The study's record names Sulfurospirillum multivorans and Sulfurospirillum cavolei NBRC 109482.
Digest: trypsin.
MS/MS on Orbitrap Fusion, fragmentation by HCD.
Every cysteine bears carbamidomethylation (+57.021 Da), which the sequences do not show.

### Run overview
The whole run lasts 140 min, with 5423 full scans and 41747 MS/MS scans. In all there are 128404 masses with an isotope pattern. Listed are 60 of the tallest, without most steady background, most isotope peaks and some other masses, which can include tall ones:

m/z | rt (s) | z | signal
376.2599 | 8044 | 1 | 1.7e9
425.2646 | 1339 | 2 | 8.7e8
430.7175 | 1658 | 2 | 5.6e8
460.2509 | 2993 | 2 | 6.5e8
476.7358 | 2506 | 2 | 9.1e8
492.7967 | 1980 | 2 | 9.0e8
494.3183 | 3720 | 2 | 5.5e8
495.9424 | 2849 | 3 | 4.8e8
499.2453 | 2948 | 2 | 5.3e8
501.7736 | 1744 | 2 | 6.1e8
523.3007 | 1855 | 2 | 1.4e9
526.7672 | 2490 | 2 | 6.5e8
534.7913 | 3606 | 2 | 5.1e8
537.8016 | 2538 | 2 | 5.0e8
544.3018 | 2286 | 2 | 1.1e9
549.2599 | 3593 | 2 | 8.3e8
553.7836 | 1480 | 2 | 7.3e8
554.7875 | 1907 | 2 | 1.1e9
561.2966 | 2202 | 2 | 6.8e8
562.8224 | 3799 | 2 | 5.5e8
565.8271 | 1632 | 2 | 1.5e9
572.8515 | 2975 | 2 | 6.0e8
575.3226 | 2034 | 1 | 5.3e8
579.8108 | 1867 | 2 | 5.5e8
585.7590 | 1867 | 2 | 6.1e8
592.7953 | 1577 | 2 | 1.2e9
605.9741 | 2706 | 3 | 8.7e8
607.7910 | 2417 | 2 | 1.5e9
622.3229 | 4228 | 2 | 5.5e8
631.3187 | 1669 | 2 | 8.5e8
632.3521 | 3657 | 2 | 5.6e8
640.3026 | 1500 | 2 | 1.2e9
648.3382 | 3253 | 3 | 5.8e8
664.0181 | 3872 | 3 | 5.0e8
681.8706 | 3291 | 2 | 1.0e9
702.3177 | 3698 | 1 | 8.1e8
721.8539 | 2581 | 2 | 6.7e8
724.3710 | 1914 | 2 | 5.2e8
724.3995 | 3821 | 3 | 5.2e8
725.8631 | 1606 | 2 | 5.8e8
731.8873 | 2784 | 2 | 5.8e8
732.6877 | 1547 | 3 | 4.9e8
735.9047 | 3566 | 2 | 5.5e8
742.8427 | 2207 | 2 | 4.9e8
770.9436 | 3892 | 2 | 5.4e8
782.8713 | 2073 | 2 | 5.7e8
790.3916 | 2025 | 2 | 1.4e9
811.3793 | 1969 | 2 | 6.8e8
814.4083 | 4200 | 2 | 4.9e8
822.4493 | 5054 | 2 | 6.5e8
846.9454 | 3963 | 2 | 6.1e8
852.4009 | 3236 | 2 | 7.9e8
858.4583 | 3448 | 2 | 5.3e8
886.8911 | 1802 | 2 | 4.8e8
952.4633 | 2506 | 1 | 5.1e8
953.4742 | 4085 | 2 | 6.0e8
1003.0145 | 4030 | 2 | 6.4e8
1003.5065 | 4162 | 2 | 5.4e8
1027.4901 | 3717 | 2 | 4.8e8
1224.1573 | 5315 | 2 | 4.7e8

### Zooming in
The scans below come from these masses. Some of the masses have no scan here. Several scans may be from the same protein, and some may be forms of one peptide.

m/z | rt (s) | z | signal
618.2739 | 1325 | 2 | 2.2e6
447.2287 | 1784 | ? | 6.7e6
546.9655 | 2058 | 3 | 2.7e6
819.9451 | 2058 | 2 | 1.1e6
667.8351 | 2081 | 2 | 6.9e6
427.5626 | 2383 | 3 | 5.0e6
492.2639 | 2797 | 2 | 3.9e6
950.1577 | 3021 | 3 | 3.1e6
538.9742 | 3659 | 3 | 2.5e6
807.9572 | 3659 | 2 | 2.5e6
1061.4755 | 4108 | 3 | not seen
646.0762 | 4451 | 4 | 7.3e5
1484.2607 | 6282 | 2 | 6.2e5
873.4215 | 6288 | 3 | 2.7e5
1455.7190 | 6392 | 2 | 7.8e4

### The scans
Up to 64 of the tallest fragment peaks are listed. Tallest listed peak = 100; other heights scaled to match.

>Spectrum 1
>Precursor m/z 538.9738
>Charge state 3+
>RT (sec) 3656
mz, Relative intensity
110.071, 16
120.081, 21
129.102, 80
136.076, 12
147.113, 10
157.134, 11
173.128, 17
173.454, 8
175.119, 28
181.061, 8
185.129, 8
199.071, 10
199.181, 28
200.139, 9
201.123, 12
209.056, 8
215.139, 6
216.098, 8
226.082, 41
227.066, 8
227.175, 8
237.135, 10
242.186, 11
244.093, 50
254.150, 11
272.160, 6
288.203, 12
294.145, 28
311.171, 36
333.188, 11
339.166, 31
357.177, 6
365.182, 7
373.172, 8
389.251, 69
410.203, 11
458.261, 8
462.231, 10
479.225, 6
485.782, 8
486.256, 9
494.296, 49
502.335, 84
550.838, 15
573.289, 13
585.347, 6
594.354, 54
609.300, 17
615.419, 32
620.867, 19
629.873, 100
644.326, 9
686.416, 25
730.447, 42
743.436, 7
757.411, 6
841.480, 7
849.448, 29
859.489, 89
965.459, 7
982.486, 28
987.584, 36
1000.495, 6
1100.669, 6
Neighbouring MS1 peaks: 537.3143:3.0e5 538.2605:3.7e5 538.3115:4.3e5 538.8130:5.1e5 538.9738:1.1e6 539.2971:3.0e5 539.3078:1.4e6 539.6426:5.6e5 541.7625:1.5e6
Top hit: ENIASLKEDILTLR
P(correct): 99%
Competing matches: none found
Fragment assignments:
y(1) 175.119
y(2) 288.203
y(3) 389.251
y(4) 502.335
y(5) 615.419
y(6) 730.447
y(7) 859.489
y(8) 987.584
y(8)++ 494.296
y(9) 1100.669
y(9)++ 550.838
y(10)++ 594.354
y(11)++ 629.873
y(12)++ 686.416
y(13)++ 743.436
b(2) 244.093
b(3) 357.177
b(9) 1000.495
y(7)-H2O 841.480
y(8)-NH3++ 485.782
y(10)-H2O++ 585.347
y(11)-H2O++ 620.867
b(2)-H2O 226.082
b(2)-NH3 227.066
b(3)-H2O 339.166
b(4)-H2O 410.203
b(9)-H2O 982.486
a(2) 216.098
int IA-CO 157.134
int SL-CO 173.128
int IA 185.129
int IL-CO 199.181
int SL 201.123
int LT 215.139
int IL 227.175
int LK 242.186
int IAS-H2O 254.150
int IAS 272.160
int KED 373.172
int SLKE 458.261
int LKED 486.256

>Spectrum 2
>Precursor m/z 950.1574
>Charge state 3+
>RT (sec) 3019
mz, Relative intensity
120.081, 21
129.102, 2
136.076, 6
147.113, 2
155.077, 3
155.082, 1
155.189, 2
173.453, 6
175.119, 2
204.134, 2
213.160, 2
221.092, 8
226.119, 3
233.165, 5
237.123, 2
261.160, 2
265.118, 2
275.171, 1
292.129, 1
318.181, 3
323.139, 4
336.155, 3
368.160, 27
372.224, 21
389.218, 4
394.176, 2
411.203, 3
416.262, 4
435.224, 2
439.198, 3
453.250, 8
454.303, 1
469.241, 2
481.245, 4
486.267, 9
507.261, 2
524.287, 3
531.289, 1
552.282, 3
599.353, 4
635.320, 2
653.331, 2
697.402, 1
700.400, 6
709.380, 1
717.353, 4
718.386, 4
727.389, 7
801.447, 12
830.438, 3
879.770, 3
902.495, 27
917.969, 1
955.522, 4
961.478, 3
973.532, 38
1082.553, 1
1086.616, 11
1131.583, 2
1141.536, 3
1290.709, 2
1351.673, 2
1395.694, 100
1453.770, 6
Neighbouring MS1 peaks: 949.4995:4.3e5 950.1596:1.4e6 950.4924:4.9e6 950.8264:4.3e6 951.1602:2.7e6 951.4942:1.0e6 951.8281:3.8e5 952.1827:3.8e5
Top hit: IVIGAIHASDENAAVSHELSTTSNNIGK
P(correct): 60%
Competing matches: none found
Fragment assignments:
y(1) 147.113
y(2) 204.134
y(22)++ 1141.536
b(2) 213.160
b(5) 454.303
b(27)++ 1351.673
y(1)-H2O 129.102

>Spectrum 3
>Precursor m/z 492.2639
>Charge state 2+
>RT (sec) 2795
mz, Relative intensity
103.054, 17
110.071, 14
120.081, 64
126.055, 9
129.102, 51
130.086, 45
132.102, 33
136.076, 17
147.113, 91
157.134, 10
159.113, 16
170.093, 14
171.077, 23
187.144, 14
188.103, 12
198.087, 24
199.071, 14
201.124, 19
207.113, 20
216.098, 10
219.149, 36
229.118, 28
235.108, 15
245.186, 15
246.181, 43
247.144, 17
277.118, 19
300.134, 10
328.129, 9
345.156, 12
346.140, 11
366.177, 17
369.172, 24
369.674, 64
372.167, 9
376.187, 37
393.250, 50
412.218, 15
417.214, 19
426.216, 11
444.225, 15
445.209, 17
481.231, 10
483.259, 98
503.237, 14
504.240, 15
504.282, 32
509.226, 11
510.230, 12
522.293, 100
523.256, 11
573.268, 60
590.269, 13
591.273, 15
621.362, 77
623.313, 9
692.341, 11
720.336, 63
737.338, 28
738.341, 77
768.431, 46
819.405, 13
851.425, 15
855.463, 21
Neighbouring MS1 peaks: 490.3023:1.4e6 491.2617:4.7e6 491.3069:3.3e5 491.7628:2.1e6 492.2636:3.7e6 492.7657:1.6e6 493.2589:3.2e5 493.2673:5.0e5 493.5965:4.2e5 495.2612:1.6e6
Top hit: QSFVEFVK
P(correct): 99%
Competing matches: none found
Fragment assignments:
y(1) 147.113
y(2) 246.181
y(3) 393.250
y(4) 522.293
y(5) 621.362
y(6) 768.431
y(7) 855.463
b(2) 216.098
b(5) 591.273
b(6) 738.341
y(1)-H2O 129.102
y(1)-NH3 130.086
y(4)-H2O 504.282
b(2)-H2O 198.087
b(2)-NH3 199.071
b(3)-H2O 345.156
b(3)-NH3 346.140
b(4)-H2O 444.225
b(4)-NH3 445.209
b(5)-H2O 573.268
b(6)-H2O 720.336
b(7)-H2O 819.405
a(2) 188.103
prec-H2O++ 483.259
int VE-CO 201.124
int SF-CO 207.113
int FV-CO 219.149
int VE 229.118
int SF 235.108
int FV 247.144
int EF 277.118
int FVE 376.187
int FVEF 523.256
Imm-F 120.081

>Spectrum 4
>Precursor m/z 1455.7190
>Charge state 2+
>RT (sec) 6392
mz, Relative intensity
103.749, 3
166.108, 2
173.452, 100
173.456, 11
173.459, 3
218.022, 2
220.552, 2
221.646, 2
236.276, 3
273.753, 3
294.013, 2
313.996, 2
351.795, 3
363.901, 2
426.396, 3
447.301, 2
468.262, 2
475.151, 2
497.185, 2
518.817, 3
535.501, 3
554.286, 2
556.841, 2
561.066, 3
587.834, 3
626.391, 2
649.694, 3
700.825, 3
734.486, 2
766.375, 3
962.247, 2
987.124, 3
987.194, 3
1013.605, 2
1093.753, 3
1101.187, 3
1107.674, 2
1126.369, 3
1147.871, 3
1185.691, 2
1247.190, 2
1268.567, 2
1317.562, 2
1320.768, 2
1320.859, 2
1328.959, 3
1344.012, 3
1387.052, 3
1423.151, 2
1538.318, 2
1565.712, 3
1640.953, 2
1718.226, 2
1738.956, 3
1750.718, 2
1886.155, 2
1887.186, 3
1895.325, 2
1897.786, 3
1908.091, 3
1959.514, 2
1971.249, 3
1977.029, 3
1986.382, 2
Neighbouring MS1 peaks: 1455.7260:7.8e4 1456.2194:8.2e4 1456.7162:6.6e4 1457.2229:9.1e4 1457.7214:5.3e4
Top hit: unidentified

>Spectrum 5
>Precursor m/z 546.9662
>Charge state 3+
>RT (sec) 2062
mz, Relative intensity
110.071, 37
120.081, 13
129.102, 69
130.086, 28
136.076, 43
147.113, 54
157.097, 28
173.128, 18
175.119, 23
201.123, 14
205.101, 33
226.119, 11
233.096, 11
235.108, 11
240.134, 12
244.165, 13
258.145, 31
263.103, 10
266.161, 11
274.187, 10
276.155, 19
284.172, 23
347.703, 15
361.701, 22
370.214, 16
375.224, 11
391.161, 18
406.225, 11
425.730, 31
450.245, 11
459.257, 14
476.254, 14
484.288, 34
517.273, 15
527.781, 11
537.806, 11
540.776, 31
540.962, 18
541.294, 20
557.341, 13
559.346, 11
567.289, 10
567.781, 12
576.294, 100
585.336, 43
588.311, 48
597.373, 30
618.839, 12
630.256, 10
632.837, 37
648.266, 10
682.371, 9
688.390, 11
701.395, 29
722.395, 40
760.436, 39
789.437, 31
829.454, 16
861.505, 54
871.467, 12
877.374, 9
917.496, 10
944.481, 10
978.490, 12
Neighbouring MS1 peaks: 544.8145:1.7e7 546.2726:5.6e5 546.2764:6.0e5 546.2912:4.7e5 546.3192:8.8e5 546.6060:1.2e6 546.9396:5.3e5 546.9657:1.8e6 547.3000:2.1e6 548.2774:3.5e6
Top hit: LRDTVHQTEALVEK
P(correct): 99%
Competing matches: none found
Fragment assignments:
y(1) 147.113
y(2) 276.155
y(3) 375.224
y(5) 559.346
y(6) 688.390
y(7) 789.437
y(8) 917.496
y(9)++ 527.781
b(5) 585.336
b(6) 722.395
b(6)++ 361.701
b(7)++ 425.730
b(8)++ 476.254
b(9)++ 540.776
b(10)++ 576.294
b(11)++ 632.837
b(12)++ 682.371
y(1)-H2O 129.102
y(1)-NH3 130.086
y(2)-H2O 258.145
y(8)-H2O++ 450.245
y(11)-H2O++ 618.839
b(10)-H2O++ 567.289
b(10)-NH3++ 567.781
a(5) 557.341
prec-H2O+++ 540.962
prec-NH3+++ 541.294
int TV-CO 173.128
int TV 201.123
Imm-H 110.071
Looks chimeric with: DKDGMTTQYISLHK (3+), giving y(2) 284.172, y(4) 484.288, y(5) 597.373, b(6) 648.266, y(6) 760.436, b(8) 877.374

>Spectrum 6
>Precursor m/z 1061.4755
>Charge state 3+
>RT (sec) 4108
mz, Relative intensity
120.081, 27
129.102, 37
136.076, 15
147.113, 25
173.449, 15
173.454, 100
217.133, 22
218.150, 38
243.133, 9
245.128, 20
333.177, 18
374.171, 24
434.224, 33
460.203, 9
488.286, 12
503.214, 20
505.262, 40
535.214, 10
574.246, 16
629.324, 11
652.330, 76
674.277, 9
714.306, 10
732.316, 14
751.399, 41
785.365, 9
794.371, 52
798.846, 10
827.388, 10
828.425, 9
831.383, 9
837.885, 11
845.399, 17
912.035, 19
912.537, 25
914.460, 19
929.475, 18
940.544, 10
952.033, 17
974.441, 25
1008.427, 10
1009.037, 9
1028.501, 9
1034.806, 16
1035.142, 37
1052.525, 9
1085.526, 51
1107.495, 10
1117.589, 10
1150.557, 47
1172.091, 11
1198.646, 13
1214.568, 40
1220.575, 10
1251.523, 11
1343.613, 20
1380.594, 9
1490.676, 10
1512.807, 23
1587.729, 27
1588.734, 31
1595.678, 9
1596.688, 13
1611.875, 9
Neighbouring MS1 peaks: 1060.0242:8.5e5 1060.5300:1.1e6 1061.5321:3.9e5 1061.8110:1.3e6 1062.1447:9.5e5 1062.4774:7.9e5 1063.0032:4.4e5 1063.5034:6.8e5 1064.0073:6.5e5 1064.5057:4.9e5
Top hit: TDKDGTGGIESFGDQSPFEEGNYVFATDAK
P(correct): 99%
Competing matches: none found
Fragment assignments:
y(1) 147.113
y(2) 218.150
y(3) 333.177
y(4) 434.224
y(5) 505.262
y(6) 652.330
y(7) 751.399
y(8) 914.460
y(9) 1028.501
y(10) 1085.526
y(11) 1214.568
y(12) 1343.613
y(13) 1490.676
y(14) 1587.729
y(14)++ 794.371
y(15)++ 837.885
b(4) 460.203
b(8) 732.316
b(9) 845.399
b(10) 974.441
b(14) 1380.594
b(16) 1595.678
y(1)-H2O 129.102
y(14)-H2O++ 785.365
b(8)-H2O 714.306
b(9)-H2O 827.388
int PF-CO 217.133
int IE 243.133
int PF 245.128
int PFE 374.171
int PFEE 503.214
int PFEEGN 674.277
Imm-F 120.081
Imm-Y 136.076
y(14) iso1 1588.734
b(16) iso1 1596.688

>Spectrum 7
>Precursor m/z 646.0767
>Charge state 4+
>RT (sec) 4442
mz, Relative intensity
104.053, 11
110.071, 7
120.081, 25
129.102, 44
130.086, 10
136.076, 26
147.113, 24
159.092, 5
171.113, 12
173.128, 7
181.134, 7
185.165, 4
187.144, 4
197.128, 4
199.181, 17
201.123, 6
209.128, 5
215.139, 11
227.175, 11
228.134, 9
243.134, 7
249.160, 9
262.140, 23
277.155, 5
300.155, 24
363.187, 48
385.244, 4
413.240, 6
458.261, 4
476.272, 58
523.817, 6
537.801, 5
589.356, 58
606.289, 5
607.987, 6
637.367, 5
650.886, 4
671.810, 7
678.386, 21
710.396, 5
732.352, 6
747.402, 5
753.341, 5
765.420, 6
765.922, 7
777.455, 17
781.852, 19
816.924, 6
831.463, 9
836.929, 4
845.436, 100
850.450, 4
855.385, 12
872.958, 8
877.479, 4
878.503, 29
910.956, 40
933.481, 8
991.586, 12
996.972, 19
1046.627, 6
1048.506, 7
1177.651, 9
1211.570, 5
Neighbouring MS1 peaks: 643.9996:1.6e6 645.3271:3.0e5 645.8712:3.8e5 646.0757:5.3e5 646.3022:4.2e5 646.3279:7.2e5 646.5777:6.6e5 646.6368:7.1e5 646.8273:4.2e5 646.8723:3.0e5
Top hit: unassigned

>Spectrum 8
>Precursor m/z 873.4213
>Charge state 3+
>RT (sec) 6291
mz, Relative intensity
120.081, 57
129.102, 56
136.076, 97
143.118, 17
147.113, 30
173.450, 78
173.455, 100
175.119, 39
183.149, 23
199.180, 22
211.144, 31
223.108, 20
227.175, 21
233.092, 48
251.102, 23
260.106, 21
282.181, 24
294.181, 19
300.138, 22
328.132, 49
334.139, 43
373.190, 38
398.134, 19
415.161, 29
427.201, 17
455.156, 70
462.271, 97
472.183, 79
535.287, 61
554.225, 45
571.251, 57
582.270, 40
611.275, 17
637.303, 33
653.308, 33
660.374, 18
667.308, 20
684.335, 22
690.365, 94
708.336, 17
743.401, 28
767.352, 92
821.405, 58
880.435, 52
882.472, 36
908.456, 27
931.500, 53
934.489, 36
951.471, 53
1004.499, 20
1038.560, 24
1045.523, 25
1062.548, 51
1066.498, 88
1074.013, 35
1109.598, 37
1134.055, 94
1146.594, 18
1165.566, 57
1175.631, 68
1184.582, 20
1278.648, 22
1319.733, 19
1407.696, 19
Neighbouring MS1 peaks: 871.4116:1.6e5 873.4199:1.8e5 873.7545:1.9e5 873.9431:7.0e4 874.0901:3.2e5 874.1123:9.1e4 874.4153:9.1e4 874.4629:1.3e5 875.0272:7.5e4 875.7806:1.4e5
Top hit: YSTPYNDELKEIVDALNAFMER
P(correct): 99%
Competing matches: none found
Fragment assignments:
y(1) 175.119
y(4) 582.270
y(5) 653.308
y(6) 767.352
y(7) 880.435
y(8) 951.471
y(9) 1066.498
y(10) 1165.566
y(11) 1278.648
y(12) 1407.696
y(19)++ 1134.055
y(20)++ 1184.582
b(2) 251.102
b(2)-H2O 233.092
b(3)-H2O 334.139
a(2) 223.108
Imm-F 120.081
Imm-Y 136.076

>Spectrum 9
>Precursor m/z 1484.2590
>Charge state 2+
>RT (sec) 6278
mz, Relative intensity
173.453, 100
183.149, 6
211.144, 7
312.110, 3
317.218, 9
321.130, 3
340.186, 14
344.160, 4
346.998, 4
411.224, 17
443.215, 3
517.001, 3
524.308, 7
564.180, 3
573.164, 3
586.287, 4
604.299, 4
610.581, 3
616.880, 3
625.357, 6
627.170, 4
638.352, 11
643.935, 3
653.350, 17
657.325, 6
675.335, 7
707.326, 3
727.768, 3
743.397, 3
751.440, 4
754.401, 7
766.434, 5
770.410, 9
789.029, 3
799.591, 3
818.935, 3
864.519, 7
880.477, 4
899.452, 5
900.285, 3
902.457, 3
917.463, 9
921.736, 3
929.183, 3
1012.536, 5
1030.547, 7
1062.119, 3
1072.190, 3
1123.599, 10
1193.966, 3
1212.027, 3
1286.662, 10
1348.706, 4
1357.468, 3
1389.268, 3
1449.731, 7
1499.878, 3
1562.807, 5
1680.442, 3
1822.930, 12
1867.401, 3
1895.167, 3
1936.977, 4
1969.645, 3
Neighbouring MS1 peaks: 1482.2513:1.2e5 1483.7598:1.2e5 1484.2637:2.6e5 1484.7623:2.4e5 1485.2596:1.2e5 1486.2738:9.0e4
Top hit: YTPIEALELNPYLYYGSDLLSAYGLK with an M+1 precursor
P(correct): 99%
Competing matches: none found
Fragment assignments:
y(3) 317.218
y(6) 638.352
y(7) 751.440
y(8) 864.519
y(11) 1123.599
y(12) 1286.662
y(13) 1449.731
y(14) 1562.807
y(16) 1822.930
y(17) 1936.977
b(5) 604.299
b(6) 675.335
b(8) 917.463
b(9) 1030.547
b(3)-H2O 344.160
b(5)-H2O 586.287
b(6)-H2O 657.325
b(7)-H2O 770.410
b(8)-H2O 899.452
b(9)-H2O 1012.536
int PIE 340.186
int PIEA 411.224
int EALE 443.215
int PIEAL 524.308
int PIEALE 653.350

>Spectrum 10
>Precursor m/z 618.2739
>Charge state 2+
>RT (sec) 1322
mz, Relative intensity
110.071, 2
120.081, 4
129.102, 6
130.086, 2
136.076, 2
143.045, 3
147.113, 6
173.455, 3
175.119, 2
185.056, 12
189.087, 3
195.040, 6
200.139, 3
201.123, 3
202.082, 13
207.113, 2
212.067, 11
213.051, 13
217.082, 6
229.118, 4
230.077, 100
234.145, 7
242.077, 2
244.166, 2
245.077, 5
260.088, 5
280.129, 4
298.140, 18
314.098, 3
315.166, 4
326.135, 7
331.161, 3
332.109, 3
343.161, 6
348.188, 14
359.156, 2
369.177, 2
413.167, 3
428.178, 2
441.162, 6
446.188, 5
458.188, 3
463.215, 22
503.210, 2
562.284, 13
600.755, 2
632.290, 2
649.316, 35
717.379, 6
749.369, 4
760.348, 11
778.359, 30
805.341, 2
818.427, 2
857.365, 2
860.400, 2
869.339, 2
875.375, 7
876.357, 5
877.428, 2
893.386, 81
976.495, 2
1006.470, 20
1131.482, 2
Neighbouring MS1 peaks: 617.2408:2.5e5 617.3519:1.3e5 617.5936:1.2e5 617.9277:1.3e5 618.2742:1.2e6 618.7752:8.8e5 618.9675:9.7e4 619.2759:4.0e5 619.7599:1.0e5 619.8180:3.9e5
Top hit: DNIDESVDNSK
P(correct): 99%
Competing matches: none found
Fragment assignments:
y(1) 147.113
y(2) 234.145
y(3) 348.188
y(4) 463.215
y(5) 562.284
y(6) 649.316
y(7) 778.359
y(8) 893.386
y(9) 1006.470
b(2) 230.077
b(3) 343.161
b(4) 458.188
y(1)-H2O 129.102
y(1)-NH3 130.086
y(3)-NH3 331.161
y(4)-NH3 446.188
y(6)-NH3 632.290
y(7)-H2O 760.348
y(8)-H2O 875.375
y(8)-NH3 876.357
b(2)-H2O 212.067
b(2)-NH3 213.051
b(3)-NH3 326.135
b(4)-NH3 441.162
a(2) 202.082
a(3) 315.166
int ES-CO 189.087
int ID-CO 201.123
int ES 217.082
int ID 229.118
int DE 245.077
int DES-H2O 314.098
int DES 332.109

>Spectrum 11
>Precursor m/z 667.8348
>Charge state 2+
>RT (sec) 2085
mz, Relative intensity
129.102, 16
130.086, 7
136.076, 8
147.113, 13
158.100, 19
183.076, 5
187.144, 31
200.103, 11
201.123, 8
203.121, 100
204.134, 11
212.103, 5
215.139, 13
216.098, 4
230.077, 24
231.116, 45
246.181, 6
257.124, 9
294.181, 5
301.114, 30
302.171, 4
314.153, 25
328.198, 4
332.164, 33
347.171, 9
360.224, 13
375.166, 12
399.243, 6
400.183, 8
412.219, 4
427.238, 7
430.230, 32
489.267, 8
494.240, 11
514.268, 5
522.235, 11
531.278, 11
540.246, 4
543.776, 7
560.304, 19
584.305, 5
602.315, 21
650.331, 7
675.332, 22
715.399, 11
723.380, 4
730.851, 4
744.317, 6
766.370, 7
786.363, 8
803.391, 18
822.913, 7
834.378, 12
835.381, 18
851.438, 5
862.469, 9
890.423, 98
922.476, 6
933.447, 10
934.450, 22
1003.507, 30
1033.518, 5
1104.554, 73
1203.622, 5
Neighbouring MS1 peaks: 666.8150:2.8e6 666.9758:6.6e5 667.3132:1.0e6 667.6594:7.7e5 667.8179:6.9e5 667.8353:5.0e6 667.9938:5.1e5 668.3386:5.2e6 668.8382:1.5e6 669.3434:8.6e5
Top hit: MVTLSQDAENVK
P(correct): 99%
Competing matches: none found
Fragment assignments:
y(1) 147.113
y(2) 246.181
y(3) 360.224
y(4) 489.267
y(5) 560.304
y(6) 675.332
y(7) 803.391
y(8) 890.423
y(9) 1003.507
y(10) 1104.554
y(11) 1203.622
y(11)++ 602.315
b(2) 231.116
b(3) 332.164
y(1)-H2O 129.102
y(1)-NH3 130.086
y(7)-NH3 786.363
y(10)-H2O++ 543.776
b(3)-H2O 314.153
b(4)-H2O 427.238
b(5)-H2O 514.268
a(2) 203.121
int TL-CO 187.144
int VT 201.123
int TL 215.139
int SQ 216.098
int TLS 302.171
int TLSQ 430.230
Looks chimeric with: DNAVVGCGLGDAGK (2+), giving y(2) 204.134, b(2) 230.077, b(3) 301.114, b(4) 400.183, y(9) 834.378, y(10) 933.447

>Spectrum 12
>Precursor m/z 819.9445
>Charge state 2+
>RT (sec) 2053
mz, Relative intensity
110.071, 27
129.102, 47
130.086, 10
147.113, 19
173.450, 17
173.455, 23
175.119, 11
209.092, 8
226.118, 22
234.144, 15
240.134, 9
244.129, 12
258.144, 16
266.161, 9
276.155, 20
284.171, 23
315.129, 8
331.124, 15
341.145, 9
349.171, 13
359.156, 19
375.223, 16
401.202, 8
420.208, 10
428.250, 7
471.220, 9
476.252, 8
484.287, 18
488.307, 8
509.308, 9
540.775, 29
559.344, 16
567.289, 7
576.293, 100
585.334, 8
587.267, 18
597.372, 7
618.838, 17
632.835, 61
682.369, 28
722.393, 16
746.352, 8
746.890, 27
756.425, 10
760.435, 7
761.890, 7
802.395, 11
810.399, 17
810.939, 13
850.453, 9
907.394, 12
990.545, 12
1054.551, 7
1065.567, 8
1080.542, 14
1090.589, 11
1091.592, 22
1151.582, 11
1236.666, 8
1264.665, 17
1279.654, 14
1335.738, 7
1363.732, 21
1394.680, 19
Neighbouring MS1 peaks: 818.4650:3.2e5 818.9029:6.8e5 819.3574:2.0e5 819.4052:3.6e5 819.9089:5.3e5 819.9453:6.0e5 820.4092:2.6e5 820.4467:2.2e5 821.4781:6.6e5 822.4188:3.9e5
The same neutral mass as scan 5, at another charge and at about the same time. Recurring here: that scan's b(9)++, b(10)++, b(11)++, b(12)++, y(1), y(2), y(3) and y(5).
Top hit: LRDTVHQTEALVEK
P(correct): 99%
Competing matches: none found
Fragment assignments:
y(1) 147.113
y(2) 276.155
y(3) 375.223
y(4) 488.307
y(5) 559.344
y(9) 1054.551
b(5) 585.334
b(6) 722.393
b(7) 850.453
b(8)++ 476.252
b(9) 1080.542
b(9)++ 540.775
b(10) 1151.582
b(10)++ 576.293
b(11) 1264.665
b(11)++ 632.835
b(12) 1363.732
b(12)++ 682.369
b(13)++ 746.890
y(1)-H2O 129.102
y(1)-NH3 130.086
y(2)-H2O 258.144
y(11)-H2O 1236.666
y(11)-H2O++ 618.838
b(10)-H2O++ 567.289
a(12) 1335.738
prec-H2O++ 810.939
int QTE-H2O 341.145
int QTE 359.156
Imm-H 110.071

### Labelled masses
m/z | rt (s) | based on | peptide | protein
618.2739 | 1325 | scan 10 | DNIDESVDNSK | Methyl-accepting chemotaxis protein (A0AA86AK82)
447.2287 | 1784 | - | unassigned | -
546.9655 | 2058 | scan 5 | LRDTVHQTEALVEK | Methyl-accepting chemotaxis protein (A0AA86AK82)
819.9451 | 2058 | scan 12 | LRDTVHQTEALVEK | Methyl-accepting chemotaxis protein (A0AA86AK82)
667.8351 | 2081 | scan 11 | MVTLSQDAENVK | Methyl-accepting chemotaxis protein (A0AA86AK82)
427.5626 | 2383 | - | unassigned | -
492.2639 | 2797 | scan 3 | QSFVEFVK | Methyl-accepting chemotaxis protein (A0AA86AK82)
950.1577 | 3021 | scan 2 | IVIGAIHASDENAAVSHELSTTSNNIGK (uncertain) | Methyl-accepting chemotaxis protein (A0AA86AK82), if the peptide is right
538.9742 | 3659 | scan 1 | ENIASLKEDILTLR | Methyl-accepting chemotaxis protein (A0AA86AK82)
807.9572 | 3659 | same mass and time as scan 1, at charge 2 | ENIASLKEDILTLR | Methyl-accepting chemotaxis protein (A0AA86AK82)
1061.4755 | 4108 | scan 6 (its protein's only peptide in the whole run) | TDKDGTGGIESFGDQSPFEEGNYVFATDAK | Porin domain-containing protein (A0AA86E0P7) (rests on one peptide)
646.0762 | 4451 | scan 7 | unassigned | -
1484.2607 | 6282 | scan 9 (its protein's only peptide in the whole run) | YTPIEALELNPYLYYGSDLLSAYGLK with an M+1 precursor | Porin domain-containing protein (A0AA86E0P7) (rests on one peptide)
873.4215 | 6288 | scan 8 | YSTPYNDELKEIVDALNAFMER | Methyl-accepting chemotaxis protein (A0AA86AK82)
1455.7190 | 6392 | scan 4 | unassigned | -

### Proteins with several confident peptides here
- Scans 1, 3, 5, 8, 10, 11 and 12: 6 peptides of Methyl-accepting chemotaxis protein (SMUL_0808, A0AA86AK82). These scans cover residues 44-57, 213-220, 237-250, 314-335, 387-397 and 438-449 of its 618 residues. Scan 2 may belong here too.
- Scans 6 and 9: 2 peptides of Porin domain-containing protein (SMUL_2756, A0AA86E0P7). These scans cover residues 187-212 and 267-296 of its 373 residues.